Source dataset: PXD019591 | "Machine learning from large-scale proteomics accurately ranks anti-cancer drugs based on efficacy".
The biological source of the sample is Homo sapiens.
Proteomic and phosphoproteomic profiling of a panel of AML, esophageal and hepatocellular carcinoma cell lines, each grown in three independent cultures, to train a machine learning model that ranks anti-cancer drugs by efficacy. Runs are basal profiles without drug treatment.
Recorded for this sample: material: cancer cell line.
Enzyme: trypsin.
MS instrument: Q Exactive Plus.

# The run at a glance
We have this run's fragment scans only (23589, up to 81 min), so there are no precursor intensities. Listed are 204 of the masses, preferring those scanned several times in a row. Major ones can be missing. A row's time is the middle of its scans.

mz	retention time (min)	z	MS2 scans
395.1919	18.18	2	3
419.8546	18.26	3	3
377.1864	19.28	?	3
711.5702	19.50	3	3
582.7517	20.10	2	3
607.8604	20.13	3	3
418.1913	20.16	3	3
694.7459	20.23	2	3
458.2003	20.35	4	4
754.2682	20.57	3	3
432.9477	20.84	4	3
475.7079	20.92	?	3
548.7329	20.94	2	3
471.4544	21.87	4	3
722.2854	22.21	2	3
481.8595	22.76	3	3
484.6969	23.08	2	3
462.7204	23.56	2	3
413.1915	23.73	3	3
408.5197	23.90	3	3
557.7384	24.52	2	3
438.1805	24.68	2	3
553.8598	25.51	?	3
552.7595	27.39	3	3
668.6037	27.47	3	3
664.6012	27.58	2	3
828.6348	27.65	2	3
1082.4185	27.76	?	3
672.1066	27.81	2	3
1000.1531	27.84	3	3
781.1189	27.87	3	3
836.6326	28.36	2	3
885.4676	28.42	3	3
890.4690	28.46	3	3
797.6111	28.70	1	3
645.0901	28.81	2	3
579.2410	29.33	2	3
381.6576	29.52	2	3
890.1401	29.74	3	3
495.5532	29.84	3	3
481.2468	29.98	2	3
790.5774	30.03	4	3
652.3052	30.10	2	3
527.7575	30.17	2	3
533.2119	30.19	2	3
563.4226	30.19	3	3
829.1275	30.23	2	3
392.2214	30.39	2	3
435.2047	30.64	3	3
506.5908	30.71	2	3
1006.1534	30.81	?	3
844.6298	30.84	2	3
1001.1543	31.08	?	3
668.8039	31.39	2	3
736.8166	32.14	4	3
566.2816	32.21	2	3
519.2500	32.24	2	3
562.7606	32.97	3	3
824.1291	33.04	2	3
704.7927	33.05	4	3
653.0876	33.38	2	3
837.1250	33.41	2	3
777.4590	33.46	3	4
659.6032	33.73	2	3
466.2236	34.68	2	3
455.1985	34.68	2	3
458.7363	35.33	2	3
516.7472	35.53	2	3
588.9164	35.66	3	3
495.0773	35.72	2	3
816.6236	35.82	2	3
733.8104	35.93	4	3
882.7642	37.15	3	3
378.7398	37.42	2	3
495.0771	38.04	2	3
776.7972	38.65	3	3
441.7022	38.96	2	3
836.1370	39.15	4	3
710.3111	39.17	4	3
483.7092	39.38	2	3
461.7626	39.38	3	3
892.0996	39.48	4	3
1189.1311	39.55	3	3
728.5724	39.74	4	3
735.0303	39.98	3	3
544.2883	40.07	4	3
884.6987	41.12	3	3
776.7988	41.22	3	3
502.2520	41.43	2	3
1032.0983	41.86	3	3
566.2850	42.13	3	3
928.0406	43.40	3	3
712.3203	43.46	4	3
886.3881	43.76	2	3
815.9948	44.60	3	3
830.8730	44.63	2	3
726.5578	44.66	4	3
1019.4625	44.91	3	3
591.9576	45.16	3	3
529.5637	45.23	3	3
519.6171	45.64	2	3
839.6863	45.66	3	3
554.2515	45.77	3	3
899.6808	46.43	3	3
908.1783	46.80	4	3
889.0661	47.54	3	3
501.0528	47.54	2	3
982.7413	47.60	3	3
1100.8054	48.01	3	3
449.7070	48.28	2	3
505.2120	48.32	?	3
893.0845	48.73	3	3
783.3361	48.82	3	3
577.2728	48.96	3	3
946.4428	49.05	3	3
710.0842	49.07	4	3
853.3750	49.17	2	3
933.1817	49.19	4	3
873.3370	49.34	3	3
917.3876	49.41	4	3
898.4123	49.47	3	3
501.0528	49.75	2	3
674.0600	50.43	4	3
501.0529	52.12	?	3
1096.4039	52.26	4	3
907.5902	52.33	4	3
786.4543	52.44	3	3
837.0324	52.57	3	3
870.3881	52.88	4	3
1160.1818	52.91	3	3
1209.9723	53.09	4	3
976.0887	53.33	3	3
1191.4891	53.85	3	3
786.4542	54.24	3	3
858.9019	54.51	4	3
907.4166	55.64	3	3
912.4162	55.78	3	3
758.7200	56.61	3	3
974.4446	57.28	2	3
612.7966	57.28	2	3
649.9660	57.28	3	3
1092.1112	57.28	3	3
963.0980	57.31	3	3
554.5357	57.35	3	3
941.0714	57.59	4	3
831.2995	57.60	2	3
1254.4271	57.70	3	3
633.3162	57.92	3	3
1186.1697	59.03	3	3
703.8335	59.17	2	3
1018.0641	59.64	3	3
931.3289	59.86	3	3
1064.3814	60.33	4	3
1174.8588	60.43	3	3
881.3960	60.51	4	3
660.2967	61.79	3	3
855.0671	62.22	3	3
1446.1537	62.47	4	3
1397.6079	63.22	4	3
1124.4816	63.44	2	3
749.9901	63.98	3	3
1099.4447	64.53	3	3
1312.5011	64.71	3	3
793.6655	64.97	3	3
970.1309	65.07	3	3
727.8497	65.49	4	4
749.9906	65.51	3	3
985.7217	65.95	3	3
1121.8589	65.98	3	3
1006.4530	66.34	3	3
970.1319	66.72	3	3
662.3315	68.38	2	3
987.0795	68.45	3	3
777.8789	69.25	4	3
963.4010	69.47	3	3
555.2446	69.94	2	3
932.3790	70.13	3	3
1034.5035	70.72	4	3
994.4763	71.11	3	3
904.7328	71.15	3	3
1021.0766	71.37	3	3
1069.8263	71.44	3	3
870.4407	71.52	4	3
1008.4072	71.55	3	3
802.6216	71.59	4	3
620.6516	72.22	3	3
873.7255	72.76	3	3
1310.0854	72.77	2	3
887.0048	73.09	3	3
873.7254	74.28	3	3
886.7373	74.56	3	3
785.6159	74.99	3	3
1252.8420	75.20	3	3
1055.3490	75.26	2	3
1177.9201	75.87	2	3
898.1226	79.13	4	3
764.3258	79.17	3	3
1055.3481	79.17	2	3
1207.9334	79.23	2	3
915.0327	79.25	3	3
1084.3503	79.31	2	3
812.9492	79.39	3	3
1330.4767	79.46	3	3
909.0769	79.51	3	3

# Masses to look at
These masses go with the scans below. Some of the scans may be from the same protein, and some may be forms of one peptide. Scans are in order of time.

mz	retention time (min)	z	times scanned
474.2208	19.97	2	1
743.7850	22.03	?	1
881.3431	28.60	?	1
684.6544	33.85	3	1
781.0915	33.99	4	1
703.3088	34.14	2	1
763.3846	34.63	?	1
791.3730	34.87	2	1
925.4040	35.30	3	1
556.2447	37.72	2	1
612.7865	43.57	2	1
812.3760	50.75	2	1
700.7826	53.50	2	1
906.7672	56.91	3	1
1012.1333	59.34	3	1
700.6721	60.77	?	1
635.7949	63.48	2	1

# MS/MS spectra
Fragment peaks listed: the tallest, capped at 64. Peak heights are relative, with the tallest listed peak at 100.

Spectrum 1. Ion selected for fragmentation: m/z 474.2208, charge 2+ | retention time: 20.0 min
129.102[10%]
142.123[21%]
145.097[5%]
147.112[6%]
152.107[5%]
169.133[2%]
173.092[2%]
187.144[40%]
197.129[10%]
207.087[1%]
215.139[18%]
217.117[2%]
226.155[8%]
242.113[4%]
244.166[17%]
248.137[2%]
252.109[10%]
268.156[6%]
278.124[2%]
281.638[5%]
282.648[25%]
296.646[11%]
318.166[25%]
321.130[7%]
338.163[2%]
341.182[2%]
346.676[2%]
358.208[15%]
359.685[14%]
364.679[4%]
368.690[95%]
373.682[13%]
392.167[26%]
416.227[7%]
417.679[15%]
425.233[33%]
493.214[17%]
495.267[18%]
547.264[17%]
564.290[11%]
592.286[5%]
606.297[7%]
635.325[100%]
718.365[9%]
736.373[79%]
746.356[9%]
Labelled peaks: y(1) 147.112, y(2) 244.166, y(3) 358.208, y(4) 495.267, y(4)²⁺ 248.137, y(7)²⁺ 417.679, b(2) 215.139, y(1)-H2O 129.102, y(2)-H2O 226.155, y(3)-NH3 341.182, y(5)-H3PO4 564.290, y(5)-H3PO4²⁺ 282.648, y(6)-H3PO4 635.325, y(6)-H3PO4²⁺ 318.166, y(7)-H3PO4 736.373, y(7)-H3PO4²⁺ 368.690, b(2)-H2O 197.129, b(6)-H3PO4 606.297, a(2) 187.144, precursor-H3PO4²⁺ 425.233, internal TA-CO 145.097, internal TA 173.092, internal HN 252.109
Best candidate: ITAS(+79.97)HNPK
Estimated confidence: very high
Source protein: Phosphopentomutase (PGM2, Q96G03)

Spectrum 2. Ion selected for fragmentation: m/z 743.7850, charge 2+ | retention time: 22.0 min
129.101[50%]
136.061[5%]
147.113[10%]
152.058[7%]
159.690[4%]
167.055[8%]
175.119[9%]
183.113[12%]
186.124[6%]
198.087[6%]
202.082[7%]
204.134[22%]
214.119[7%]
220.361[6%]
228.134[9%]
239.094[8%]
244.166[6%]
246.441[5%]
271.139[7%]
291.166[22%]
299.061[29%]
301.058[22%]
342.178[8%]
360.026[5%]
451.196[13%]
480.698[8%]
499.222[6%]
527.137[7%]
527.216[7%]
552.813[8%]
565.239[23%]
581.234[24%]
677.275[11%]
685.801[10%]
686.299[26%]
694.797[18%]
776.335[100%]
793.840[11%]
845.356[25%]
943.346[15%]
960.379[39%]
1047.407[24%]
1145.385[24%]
Labelled peaks: y(1) 147.113, y(2) 204.134, y(3) 291.166, y(4) 451.196, y(5) 565.239, y(7) 776.335, y(10) 1145.385, b(3) 228.134, b(4) 342.178, y(1)-H2O 129.101, y(2)-H2O 186.124, y(8)-H3PO4 845.356, y(9)-H3PO4 960.379, y(9)-H3PO4²⁺ 480.698, y(10)-H3PO4 1047.407, y(11)-H3PO4²⁺ 581.234, precursor-H3PO4²⁺ 694.797, internal NS 202.082, internal VN 214.119, internal GVN 271.139
Best candidate: AGVNSDS(+79.97)PNNC(+57.02)SGK
Estimated confidence: very high
Source protein: Lysine-specific demethylase 3A (KDM3A, Q9Y4C1)

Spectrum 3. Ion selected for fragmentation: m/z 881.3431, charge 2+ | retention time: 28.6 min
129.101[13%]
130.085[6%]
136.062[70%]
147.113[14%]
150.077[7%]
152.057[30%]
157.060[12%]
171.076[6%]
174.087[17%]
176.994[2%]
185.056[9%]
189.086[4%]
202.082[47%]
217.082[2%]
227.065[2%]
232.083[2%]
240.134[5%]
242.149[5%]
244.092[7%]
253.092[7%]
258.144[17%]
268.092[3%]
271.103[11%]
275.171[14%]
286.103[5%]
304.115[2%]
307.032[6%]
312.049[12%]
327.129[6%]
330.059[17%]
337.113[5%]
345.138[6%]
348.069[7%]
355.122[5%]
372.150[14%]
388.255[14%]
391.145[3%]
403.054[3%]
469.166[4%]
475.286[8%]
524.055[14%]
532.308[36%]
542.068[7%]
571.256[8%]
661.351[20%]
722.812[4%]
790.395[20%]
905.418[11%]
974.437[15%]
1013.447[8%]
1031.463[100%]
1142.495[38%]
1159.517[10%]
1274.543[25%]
Labelled peaks: y(1) 147.113, y(2) 275.171, y(3) 388.255, y(4) 475.286, y(5) 532.308, y(6) 661.351, y(7) 790.395, y(8) 905.418, b(2) 202.082, y(1)-H2O 129.101, y(1)-NH3 130.085, y(2)-NH3 258.144, y(9)-H3PO4 974.437, y(10)-H3PO4 1031.463, y(11)-H3PO4 1159.517, y(12)-H3PO4 1274.543, b(2)-NH3 185.056, b(3)-H2O 271.103, b(4)-H2O 372.150, a(2) 174.087, internal ST-H2O 171.076, internal ST 189.086, internal TD 217.082, internal LQ 242.149, internal DQ 244.092, internal STD-H2O 286.103, internal STD 304.115, internal TDQ-H2O 327.129, internal TDQ 345.138, internal SSTD 391.145
Best candidate: NSSTDQGS(+79.97)DEEGSLQK
Estimated confidence: very high
Source protein: General transcription factor 3C polypeptide 1 (GTF3C1, Q12789)

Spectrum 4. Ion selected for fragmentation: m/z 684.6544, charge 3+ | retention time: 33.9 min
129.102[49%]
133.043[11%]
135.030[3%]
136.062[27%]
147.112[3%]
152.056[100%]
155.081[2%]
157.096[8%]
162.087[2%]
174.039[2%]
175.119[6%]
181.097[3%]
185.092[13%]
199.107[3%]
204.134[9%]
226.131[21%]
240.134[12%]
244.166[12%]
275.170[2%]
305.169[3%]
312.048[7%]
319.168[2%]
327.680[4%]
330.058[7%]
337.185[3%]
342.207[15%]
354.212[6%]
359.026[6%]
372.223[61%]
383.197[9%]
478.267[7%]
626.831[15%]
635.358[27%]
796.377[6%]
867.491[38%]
Labelled peaks: y(1) 147.112, y(2) 204.134, y(3) 275.170, y(4) 372.223, y(7)²⁺ 342.207, y(9) 867.491, y(1)-H2O 129.102, y(4)-H2O 354.212, immonium C(cam) 133.043
Best candidate: KVSSSS(+79.97)PQSGC(+57.02)PSPTIPAGK
Estimated confidence: low
Could also be: KVSSS(+79.97)SPQSGC(+57.02)PSPTIPAGK - very low; KVSSSSPQS(+79.97)GC(+57.02)PSPTIPAGK - very low; KVS(+79.97)SSSPQSGC(+57.02)PSPTIPAGK - very low
Localization is not certain.
Source protein: Putative Polycomb group protein ASXL2 (ASXL2, Q76L83), if the peptide is right

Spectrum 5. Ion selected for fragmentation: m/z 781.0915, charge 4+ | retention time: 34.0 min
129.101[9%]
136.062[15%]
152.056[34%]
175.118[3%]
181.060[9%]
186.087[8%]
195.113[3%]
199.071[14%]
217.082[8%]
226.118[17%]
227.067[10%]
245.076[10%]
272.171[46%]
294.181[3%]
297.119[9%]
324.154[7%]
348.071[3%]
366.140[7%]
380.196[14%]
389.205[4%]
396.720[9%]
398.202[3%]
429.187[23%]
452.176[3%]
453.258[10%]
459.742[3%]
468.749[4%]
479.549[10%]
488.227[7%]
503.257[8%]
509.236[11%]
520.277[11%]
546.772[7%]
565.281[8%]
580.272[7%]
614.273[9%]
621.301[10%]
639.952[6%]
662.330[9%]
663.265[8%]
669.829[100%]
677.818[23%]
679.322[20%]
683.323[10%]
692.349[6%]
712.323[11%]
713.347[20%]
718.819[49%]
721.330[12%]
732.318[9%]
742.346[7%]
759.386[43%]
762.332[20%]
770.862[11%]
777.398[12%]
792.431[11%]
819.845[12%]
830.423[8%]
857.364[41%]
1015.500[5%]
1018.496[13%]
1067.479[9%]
Labelled peaks: y(1) 175.118, y(2) 272.171, y(5) 663.265, y(7) 857.364, y(7)²⁺ 429.187, y(13)²⁺ 718.819, y(13)³⁺ 479.549, y(14)²⁺ 762.332, y(15)²⁺ 819.845, b(2) 245.076, b(13)²⁺ 677.818, b(14)²⁺ 742.346, y(5)-H3PO4 565.281, y(6)-H3PO4 662.330, y(7)-H3PO4 759.386, y(7)-H3PO4²⁺ 380.196, y(8)-H3PO4 830.423, y(10)-H3PO4 1015.500, y(12)-H3PO4²⁺ 621.301, y(13)-H3PO4²⁺ 669.829, y(14)-H3PO4²⁺ 713.347, y(15)-H3PO4²⁺ 770.862, b(2)-H2O 227.067, b(4)-H2O 452.176, b(6)-H2O 679.322, b(9)-H2O 1018.496, a(2) 217.082, internal GQ 186.087, internal PP 195.113, internal PQ 226.118, internal PPE 324.154, internal PQAR 453.258, internal PPEGQ 509.236, internal PPEGQA 580.272
Best candidate: EDPQARPLEGSSSEDSPPEGQAPPSHS(+79.97)PR
Estimated confidence: moderate
Could also be: EDPQARPLEGSSSEDSPPEGQAPPS(+79.97)HSPR - very low
Localization is not certain.
Source protein: General transcription factor 3C polypeptide 1 (GTF3C1, Q12789)

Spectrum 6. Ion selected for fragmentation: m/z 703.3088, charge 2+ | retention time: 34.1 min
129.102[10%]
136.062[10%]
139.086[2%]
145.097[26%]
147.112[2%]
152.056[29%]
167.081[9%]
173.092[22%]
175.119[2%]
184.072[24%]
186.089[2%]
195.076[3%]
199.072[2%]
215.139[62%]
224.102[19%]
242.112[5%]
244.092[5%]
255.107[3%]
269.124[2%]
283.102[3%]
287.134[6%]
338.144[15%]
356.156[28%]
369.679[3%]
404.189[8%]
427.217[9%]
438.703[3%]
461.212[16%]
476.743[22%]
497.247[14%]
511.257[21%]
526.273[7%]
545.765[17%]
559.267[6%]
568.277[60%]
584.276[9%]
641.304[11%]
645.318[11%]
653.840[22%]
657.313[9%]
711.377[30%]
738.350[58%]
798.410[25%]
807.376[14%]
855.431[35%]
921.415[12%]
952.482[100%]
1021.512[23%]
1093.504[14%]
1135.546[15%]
Labelled peaks: y(2) 215.139, y(4) 427.217, y(7) 711.377, y(8) 798.410, y(9) 855.431, y(10) 952.482, y(10)²⁺ 476.743, b(2) 173.092, b(3) 287.134, y(11)-H3PO4 1021.512, y(11)-H3PO4²⁺ 511.257, y(12)-H3PO4 1135.546, y(12)-H3PO4²⁺ 568.277, b(3)-H2O 269.124, b(4)-H3PO4 356.156, b(12)-H3PO4 1093.504, a(2) 145.097, internal AN 186.089, internal PGS-H2O 224.102, internal PGS 242.112, internal PGSGAR 526.273
Best candidate: TANS(+79.97)PGSGARPDPV
Estimated confidence: very high
Source protein: Probable ATP-dependent RNA helicase DDX10 (DDX10, Q13206)

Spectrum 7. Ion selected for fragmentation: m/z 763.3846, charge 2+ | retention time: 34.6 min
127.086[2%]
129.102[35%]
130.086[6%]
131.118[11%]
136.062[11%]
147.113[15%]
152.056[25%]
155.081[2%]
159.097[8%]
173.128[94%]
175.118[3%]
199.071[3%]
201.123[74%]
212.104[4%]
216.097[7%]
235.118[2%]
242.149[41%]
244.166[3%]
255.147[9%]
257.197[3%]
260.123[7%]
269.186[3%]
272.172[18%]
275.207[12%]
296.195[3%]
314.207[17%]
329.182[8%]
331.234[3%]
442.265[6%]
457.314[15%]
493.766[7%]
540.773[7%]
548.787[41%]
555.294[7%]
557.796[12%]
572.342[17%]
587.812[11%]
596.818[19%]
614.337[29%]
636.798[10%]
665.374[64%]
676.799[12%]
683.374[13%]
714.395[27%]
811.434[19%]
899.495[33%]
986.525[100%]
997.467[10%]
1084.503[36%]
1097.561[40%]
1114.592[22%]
Labelled peaks: y(1) 147.113, y(2) 275.207, y(4) 555.294, y(8) 997.467, y(9) 1084.503, b(2) 201.123, b(3) 314.207, b(4) 442.265, y(1)-H2O 129.102, y(1)-NH3 130.086, y(2)-H2O 257.197, y(4)-H3PO4 457.314, y(5)-H3PO4 572.342, y(8)-H3PO4 899.495, y(9)-H3PO4 986.525, y(9)-H3PO4²⁺ 493.766, y(10)-H3PO4 1114.592, y(10)-H3PO4²⁺ 557.796, y(11)-H3PO4²⁺ 614.337, b(3)-H2O 296.195, a(2) 173.128, precursor-H3PO4²⁺ 714.395, internal QS 216.097, internal IQ 242.149, internal IQS 329.182
Best candidate: SIIQSAQQDS(+79.97)IKK
Estimated confidence: very high
Source protein: Stalled ribosome sensor GCN1 (GCN1, Q92616)

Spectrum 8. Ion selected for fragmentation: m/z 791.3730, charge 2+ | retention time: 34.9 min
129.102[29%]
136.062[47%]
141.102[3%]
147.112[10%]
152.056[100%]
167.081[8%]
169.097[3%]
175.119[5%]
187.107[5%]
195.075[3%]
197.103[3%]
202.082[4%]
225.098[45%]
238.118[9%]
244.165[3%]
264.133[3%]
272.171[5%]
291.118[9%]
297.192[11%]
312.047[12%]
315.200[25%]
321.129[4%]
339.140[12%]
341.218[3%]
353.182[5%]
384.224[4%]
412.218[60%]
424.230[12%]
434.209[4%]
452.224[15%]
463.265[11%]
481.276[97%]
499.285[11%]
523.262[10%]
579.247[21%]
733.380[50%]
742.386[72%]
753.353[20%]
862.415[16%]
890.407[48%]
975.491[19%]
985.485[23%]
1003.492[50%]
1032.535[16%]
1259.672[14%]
Labelled peaks: y(1) 147.112, y(3) 315.200, y(5) 579.247, b(2) 225.098, b(3) 339.140, b(4) 452.224, b(5) 523.262, b(7) 753.353, b(8) 890.407, b(9) 1003.492, y(1)-H2O 129.102, y(3)-H2O 297.192, y(4)-H3PO4 384.224, y(5)-H3PO4 481.276, y(10)-H3PO4 1032.535, y(12)-H3PO4 1259.672, b(3)-H2O 321.129, b(4)-H2O 434.209, b(9)-H2O 985.485, a(2) 197.103, a(4) 424.230, a(8) 862.415, a(9) 975.491, precursor-H3PO4²⁺ 742.386, internal PA-CO 141.102, internal PA 169.097, internal SN 202.082
Best candidate: HSNIATEHIPS(+79.97)PAK
Estimated confidence: very high
Source protein: Hydroxymethylglutaryl-CoA synthase, cytoplasmic (HMGCS1, Q01581)

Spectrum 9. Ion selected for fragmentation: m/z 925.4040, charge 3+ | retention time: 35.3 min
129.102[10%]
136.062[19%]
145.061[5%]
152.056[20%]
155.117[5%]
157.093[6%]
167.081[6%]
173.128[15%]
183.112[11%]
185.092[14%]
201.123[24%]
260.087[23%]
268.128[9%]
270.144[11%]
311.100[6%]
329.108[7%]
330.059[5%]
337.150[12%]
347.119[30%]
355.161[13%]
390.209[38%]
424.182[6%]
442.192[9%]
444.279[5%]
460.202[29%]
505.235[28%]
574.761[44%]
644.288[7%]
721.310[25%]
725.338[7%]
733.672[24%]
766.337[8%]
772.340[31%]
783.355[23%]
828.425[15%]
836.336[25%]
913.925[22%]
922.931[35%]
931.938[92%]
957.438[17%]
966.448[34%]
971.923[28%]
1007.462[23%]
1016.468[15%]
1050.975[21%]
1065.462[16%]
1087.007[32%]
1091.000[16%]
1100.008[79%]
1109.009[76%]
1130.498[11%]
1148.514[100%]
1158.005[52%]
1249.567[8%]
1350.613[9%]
Labelled peaks: y(3) 390.209, y(4) 505.235, y(6) 721.310, y(7) 836.336, y(10) 1148.514, y(10)²⁺ 574.761, y(11) 1249.567, y(12) 1350.613, y(14)²⁺ 783.355, y(17)²⁺ 931.938, y(21)²⁺ 1158.005, b(2) 201.123, b(5) 460.202, b(7) 644.288, y(10)-H2O 1130.498, y(17)-H2O²⁺ 922.931, y(18)-H3PO4²⁺ 966.448, y(21)-H3PO4²⁺ 1109.009, b(2)-H2O 183.112, b(3)-H2O 270.144, b(5)-H2O 442.192, a(2) 173.128, internal SG 145.061, internal PS-H2O 167.081, internal PS 185.092, internal SGD 260.087, internal SSGD 347.119
Best candidate: LSSGDPSTS(+79.97)PSLSQTTPSKDTDDQSR
Estimated confidence: low
Could also be: LSSGDPSTSPS(+79.97)LSQTTPSKDTDDQSR - low
Localization is not certain.
Source protein: Protein phosphatase EYA3 (EYA3, Q99504)

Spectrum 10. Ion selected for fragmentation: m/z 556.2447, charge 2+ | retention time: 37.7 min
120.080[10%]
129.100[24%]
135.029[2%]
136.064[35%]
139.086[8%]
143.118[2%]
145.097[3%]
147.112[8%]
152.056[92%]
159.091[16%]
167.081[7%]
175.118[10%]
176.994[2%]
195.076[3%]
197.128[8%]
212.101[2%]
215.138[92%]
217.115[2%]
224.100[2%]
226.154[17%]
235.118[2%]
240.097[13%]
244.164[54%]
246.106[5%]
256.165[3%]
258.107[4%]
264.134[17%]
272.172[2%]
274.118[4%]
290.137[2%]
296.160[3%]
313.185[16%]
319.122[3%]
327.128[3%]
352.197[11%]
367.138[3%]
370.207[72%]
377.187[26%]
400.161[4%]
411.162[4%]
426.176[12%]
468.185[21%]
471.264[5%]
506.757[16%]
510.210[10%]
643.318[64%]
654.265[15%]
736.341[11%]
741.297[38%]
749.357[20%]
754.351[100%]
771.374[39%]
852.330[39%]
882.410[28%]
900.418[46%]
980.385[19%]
Labelled peaks: y(1) 147.112, y(2) 244.164, y(3) 411.162, y(4) 468.185, y(5) 654.265, y(6) 741.297, y(2)-H2O 226.154, y(3)-H3PO4 313.185, y(4)-H3PO4 370.207, y(5)-NH3²⁺ 319.122, y(6)-H3PO4 643.318, y(7)-H3PO4 771.374, y(7)-NH3 852.330, y(7)-H2O²⁺ 426.176, y(8)-H3PO4 900.418, y(8)-H2O 980.385, a(2) 215.138, internal EQ-H2O 240.097, internal EQ 258.107, internal SW 274.118, immonium W 159.091
Best candidate: IEQSWGS(+79.97)PK
Estimated confidence: very high
Source protein: 60 kDa heat shock protein, mitochondrial (HSPD1, P10809)

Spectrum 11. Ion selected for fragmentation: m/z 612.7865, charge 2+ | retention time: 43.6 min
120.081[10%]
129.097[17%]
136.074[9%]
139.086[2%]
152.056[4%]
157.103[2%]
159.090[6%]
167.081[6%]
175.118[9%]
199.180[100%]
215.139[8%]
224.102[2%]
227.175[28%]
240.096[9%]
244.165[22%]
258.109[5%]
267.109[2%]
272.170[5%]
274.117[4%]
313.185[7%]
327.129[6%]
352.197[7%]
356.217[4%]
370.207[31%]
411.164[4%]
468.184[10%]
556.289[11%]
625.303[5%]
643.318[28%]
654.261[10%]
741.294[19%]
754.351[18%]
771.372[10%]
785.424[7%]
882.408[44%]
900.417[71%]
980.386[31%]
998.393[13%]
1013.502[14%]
Against scan 10, the neutral mass is about 113.08 Da heavier. Shared peaks include scan 10's y(2), y(3), y(4), y(5) and y(6).
Labelled peaks: y(2) 244.165, y(3) 411.164, y(4) 468.184, y(5) 654.261, y(6) 741.294, y(8) 998.393, b(2) 227.175, b(3) 356.217, y(3)-H3PO4 313.185, y(4)-H3PO4 370.207, y(5)-H3PO4 556.289, y(6)-H3PO4 643.318, y(7)-H3PO4 771.372, y(8)-H3PO4 900.417, y(8)-H2O 980.386, y(9)-H3PO4 1013.502, a(2) 199.180, internal EQ-H2O 240.096, internal EQ 258.109, internal SW 274.117, immonium W 159.090
Best candidate: IIEQSWGS(+79.97)PK
Estimated confidence: very high
Source protein: 60 kDa heat shock protein, mitochondrial (HSPD1, P10809)

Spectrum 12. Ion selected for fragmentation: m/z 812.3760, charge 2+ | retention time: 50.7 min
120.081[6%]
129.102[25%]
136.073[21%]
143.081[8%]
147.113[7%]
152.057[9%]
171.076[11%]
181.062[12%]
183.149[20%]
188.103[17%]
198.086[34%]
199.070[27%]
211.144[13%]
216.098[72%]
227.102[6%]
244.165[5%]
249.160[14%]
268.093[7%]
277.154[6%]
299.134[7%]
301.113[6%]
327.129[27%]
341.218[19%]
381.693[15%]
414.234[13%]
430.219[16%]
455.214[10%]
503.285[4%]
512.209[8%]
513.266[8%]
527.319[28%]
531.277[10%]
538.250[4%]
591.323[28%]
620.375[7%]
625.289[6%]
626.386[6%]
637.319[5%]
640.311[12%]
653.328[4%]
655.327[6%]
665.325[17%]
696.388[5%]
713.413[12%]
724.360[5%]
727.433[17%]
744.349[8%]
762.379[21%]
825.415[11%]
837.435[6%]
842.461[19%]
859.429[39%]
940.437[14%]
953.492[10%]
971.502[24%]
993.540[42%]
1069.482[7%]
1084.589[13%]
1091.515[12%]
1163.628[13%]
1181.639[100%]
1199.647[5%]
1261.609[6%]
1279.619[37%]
Labelled peaks: y(1) 147.113, y(4) 512.209, y(5) 625.289, y(6) 724.360, y(7) 825.415, y(8) 940.437, y(9) 1069.482, y(11) 1279.619, y(11)²⁺ 640.311, b(2) 216.098, y(1)-H2O 129.102, y(4)-H3PO4 414.234, y(5)-H3PO4 527.319, y(6)-H3PO4 626.386, y(7)-H3PO4 727.433, y(8)-H3PO4 842.461, y(9)-H3PO4 971.502, y(10)-H3PO4 1084.589, y(11)-H3PO4 1181.639, y(11)-H2O 1261.609, y(11)-H3PO4²⁺ 591.323, b(2)-H2O 198.086, b(2)-NH3 199.070, b(3)-H2O 327.129, b(5)-NH3 538.250, a(2) 188.103, internal PL-CO 183.149, internal PL 211.144, internal EP 227.102, internal PLED 455.214, internal PLEDTV 655.327
Best candidate: NTEPLEDTVLSPT(+79.97)K
Estimated confidence: low
Could also be: NTEPLEDTVLS(+79.97)PTK - low
Localization is not certain.
Source protein: DNA-directed RNA polymerase I subunit RPA34 (POLR1G, O15446)

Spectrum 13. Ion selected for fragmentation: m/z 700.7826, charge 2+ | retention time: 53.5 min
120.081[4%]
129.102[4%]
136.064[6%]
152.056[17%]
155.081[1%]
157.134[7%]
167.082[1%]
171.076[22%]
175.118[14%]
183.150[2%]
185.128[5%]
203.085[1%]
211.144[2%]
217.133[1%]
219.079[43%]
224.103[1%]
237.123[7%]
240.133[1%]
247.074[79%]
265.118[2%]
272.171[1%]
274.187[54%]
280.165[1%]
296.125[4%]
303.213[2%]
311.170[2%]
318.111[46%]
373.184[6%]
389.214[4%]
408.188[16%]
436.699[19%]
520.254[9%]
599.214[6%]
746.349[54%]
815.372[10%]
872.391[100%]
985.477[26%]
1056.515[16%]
Labelled peaks: y(1) 175.118, y(2) 274.187, y(3) 389.214, y(4) 520.254, y(6) 746.349, b(2) 247.074, b(3) 318.111, y(7)-H3PO4 815.372, y(7)-H3PO4²⁺ 408.188, y(8)-H3PO4 872.391, y(8)-H3PO4²⁺ 436.699, y(9)-H3PO4 985.477, y(10)-H3PO4 1056.515, a(2) 219.079, internal AL-CO 157.134, internal AL 185.128, internal MA 203.085
Best candidate: DMALGS(+79.97)PEMDVR
Estimated confidence: very high
Source protein: DNA-directed RNA polymerase I subunit RPA34 (POLR1G, O15446)

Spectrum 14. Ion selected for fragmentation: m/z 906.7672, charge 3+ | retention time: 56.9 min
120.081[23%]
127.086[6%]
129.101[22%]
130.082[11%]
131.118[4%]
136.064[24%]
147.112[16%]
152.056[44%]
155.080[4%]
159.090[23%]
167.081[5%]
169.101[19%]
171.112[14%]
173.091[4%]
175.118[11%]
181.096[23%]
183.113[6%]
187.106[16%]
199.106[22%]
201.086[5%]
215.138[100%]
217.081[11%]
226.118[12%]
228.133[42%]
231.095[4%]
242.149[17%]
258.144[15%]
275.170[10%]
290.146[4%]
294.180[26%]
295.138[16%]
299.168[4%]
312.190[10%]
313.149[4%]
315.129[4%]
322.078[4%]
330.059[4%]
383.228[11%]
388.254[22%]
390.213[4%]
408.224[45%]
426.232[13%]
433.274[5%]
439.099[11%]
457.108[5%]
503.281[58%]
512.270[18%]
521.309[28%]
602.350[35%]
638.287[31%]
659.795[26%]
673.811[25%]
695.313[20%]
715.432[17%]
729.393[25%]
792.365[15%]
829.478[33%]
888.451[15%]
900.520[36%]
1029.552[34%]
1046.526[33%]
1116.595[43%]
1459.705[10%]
Labelled peaks: y(1) 147.112, y(2) 275.170, y(3) 388.254, y(4) 503.281, y(5) 602.350, y(6) 715.432, y(7) 829.478, y(8) 900.520, y(9) 1029.552, y(10) 1116.595, b(2) 228.133, b(4) 426.232, y(1)-H2O 129.101, y(2)-NH3 258.144, b(4)-H2O 408.224, b(5)-H2O 521.309, internal PTI-H2O 294.180, internal NPT-H2O 295.138, internal ANL 299.168, internal PTI 312.190, internal NPT 313.149, internal EAN 315.129, internal GPS(+79.97) 322.078, internal PTIA 383.228, internal PTIAE 512.270
Best candidate: INPTIAEGPS(+79.97)PTSEGASEANLVDLQK
Estimated confidence: low
Could also be: INPTIAEGPSPTS(+79.97)EGASEANLVDLQK - very low; INPTIAEGPSPT(+79.97)SEGASEANLVDLQK - very low
Localization is not certain.
Source protein: Dual specificity mitogen-activated protein kinase kinase 2 (MAP2K2, P36507)

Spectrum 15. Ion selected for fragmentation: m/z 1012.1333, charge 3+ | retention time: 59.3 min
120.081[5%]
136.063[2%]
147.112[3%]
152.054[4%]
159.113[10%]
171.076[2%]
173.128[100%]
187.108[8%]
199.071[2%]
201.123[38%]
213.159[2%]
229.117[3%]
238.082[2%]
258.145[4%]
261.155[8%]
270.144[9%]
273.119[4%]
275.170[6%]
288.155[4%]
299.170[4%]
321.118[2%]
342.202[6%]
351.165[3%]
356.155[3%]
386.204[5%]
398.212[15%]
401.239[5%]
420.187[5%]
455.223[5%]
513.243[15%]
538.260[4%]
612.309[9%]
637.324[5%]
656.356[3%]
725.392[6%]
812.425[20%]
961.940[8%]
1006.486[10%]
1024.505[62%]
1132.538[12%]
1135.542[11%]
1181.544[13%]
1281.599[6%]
Labelled peaks: y(1) 147.112, y(2) 261.155, y(3) 398.212, y(4) 513.243, y(5) 612.309, y(6) 725.392, y(7) 812.425, y(9) 1024.505, y(11) 1281.599, b(2) 201.123, b(3) 258.145, b(4) 386.204, y(9)-H2O 1006.486, y(10)-NH3 1135.542, y(17)-H3PO4²⁺ 961.940, y(20)-H3PO4²⁺ 1132.538, b(5)-H2O 455.223, a(2) 173.128, internal VI 213.159, internal ID 229.117, internal STV-H2O 270.144, internal GQS 273.119, internal STV 288.155, internal IGQ 299.170, internal IID 342.202, internal STVI 401.239
Best candidate: SIGQSTVIIDLTEDS(+79.97)NEQPDSLVDHNK
Estimated confidence: low
Could also be: SIGQSTVIIDLT(+79.97)EDSNEQPDSLVDHNK - very low
Localization is not certain.
Source protein: Chromatin assembly factor 1 subunit A (CHAF1A, Q13111)

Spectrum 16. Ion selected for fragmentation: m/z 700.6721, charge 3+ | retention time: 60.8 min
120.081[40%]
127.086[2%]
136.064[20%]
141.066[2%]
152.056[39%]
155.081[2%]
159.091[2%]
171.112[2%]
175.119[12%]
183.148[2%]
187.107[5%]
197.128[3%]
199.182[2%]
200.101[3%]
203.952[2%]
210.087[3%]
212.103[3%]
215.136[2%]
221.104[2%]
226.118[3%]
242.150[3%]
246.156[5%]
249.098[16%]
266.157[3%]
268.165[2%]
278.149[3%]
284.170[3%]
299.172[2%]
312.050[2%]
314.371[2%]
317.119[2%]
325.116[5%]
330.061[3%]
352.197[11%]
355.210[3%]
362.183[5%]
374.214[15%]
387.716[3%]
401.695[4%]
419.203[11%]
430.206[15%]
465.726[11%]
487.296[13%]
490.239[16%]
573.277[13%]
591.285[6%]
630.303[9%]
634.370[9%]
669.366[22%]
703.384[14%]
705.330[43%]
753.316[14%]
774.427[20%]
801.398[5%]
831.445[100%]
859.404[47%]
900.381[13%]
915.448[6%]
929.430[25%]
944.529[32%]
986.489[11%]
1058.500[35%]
Labelled peaks: y(1) 175.119, y(2) 246.156, y(3) 374.214, y(4) 487.296, y(5) 634.370, y(8) 929.430, b(2) 249.098, b(3) 362.183, b(4) 419.203, b(5) 490.239, b(6) 591.285, b(8) 705.330, b(9)²⁺ 401.695, b(10) 859.404, b(10)²⁺ 430.206, b(11)²⁺ 465.726, b(12) 1058.500, y(6)-H3PO4 703.384, y(6)-H3PO4²⁺ 352.197, y(7)-H3PO4 774.427, y(7)-H3PO4²⁺ 387.716, y(8)-H3PO4 831.445, y(9)-H3PO4 944.529, b(6)-H2O 573.277, b(7)-H2O 630.303, a(2) 221.104, internal GP-CO 127.086, internal GP 155.081, internal LG 171.112, internal AQ 200.101, internal GGP 212.103, internal PGA 226.118, internal QL 242.150, internal QLG 299.172, immonium F 120.081
Best candidate: (-17.03)-QHLGATGGPGAQLGAS(+79.97)FLQAR
Estimated confidence: very high
Source protein: Ceroid-lipofuscinosis neuronal protein 6 (CLN6, Q9NWW5)

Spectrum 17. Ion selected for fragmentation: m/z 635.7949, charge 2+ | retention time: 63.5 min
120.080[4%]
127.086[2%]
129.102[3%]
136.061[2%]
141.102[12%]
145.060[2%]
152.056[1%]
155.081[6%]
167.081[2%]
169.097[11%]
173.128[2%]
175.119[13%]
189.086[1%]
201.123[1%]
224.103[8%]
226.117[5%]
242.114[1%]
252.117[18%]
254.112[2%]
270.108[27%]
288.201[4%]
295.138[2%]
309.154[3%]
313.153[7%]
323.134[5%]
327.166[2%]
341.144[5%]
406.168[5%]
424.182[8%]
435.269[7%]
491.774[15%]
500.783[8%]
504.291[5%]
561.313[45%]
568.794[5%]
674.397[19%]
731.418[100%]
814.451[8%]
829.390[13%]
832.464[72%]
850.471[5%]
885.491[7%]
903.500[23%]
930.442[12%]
Labelled peaks: y(1) 175.119, y(2) 288.201, y(3) 435.269, y(7) 829.390, y(8) 930.442, b(3) 270.108, b(4) 341.144, y(4)-H3PO4 504.291, y(5)-H3PO4 561.313, y(6)-H3PO4 674.397, y(7)-H3PO4 731.418, y(8)-H3PO4 832.464, y(9)-H3PO4 903.500, y(10)-H3PO4²⁺ 500.783, b(4)-H2O 323.134, b(5)-H2O 424.182, a(2) 145.060, a(3) 242.114, internal GP-CO 127.086, internal PA-CO 141.102, internal GP 155.081, internal PA 169.097, internal GPA 226.117, internal GPAT 327.166, immonium F 120.080
Best candidate: DGPATGLGS(+79.97)FLR
Estimated confidence: very high
Source protein: DNA polymerase epsilon catalytic subunit A (POLE, Q07864)

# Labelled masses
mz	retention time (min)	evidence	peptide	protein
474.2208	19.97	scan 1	ITAS(+79.97)HNPK	PGM2
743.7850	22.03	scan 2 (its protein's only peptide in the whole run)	AGVNSDS(+79.97)PNNC(+57.02)SGK	KDM3A (rests on one peptide)
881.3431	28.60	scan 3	NSSTDQGS(+79.97)DEEGSLQK	GTF3C1
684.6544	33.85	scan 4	KVSSSS(+79.97)PQSGC(+57.02)PSPTIPAGK (only a guess)	ASXL2, if the peptide is right
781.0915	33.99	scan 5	EDPQARPLEGSSSEDSPPEGQAPPSHS(+79.97)PR (site uncertain)	GTF3C1
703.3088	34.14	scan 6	TANS(+79.97)PGSGARPDPV	DDX10
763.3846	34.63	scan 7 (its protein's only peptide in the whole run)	SIIQSAQQDS(+79.97)IKK	GCN1 (rests on one peptide)
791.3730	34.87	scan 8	HSNIATEHIPS(+79.97)PAK	HMGCS1
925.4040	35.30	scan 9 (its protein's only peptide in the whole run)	LSSGDPSTS(+79.97)PSLSQTTPSKDTDDQSR (site uncertain)	EYA3 (rests on one peptide)
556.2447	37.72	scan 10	IEQSWGS(+79.97)PK	HSPD1
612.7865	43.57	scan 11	IIEQSWGS(+79.97)PK	HSPD1
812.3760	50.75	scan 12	NTEPLEDTVLSPT(+79.97)K (site uncertain)	POLR1G
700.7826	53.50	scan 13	DMALGS(+79.97)PEMDVR	POLR1G
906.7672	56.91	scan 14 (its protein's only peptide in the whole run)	INPTIAEGPS(+79.97)PTSEGASEANLVDLQK (site uncertain)	MAP2K2 (rests on one peptide)
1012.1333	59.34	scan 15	SIGQSTVIIDLTEDS(+79.97)NEQPDSLVDHNK (site uncertain)	CHAF1A
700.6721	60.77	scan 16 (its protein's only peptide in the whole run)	(-17.03)-QHLGATGGPGAQLGAS(+79.97)FLQAR	CLN6 (rests on one peptide)
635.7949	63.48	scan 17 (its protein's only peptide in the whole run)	DGPATGLGS(+79.97)FLR	POLE (rests on one peptide)

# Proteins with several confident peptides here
- Scans 3 and 5: 2 peptides of General transcription factor 3C polypeptide 1 (GTF3C1, Q12789). These scans cover residues 1061-1076 and 1830-1858 of its 2109 residues.
- Scans 10 and 11: 2 peptides of 60 kDa heat shock protein, mitochondrial (HSPD1, P10809). These scans cover residues 63-72 of its 573 residues.
- Scans 12 and 13: 2 peptides of DNA-directed RNA polymerase I subunit RPA34 (POLR1G, O15446). These scans cover residues 200-211 and 275-288 of its 510 residues.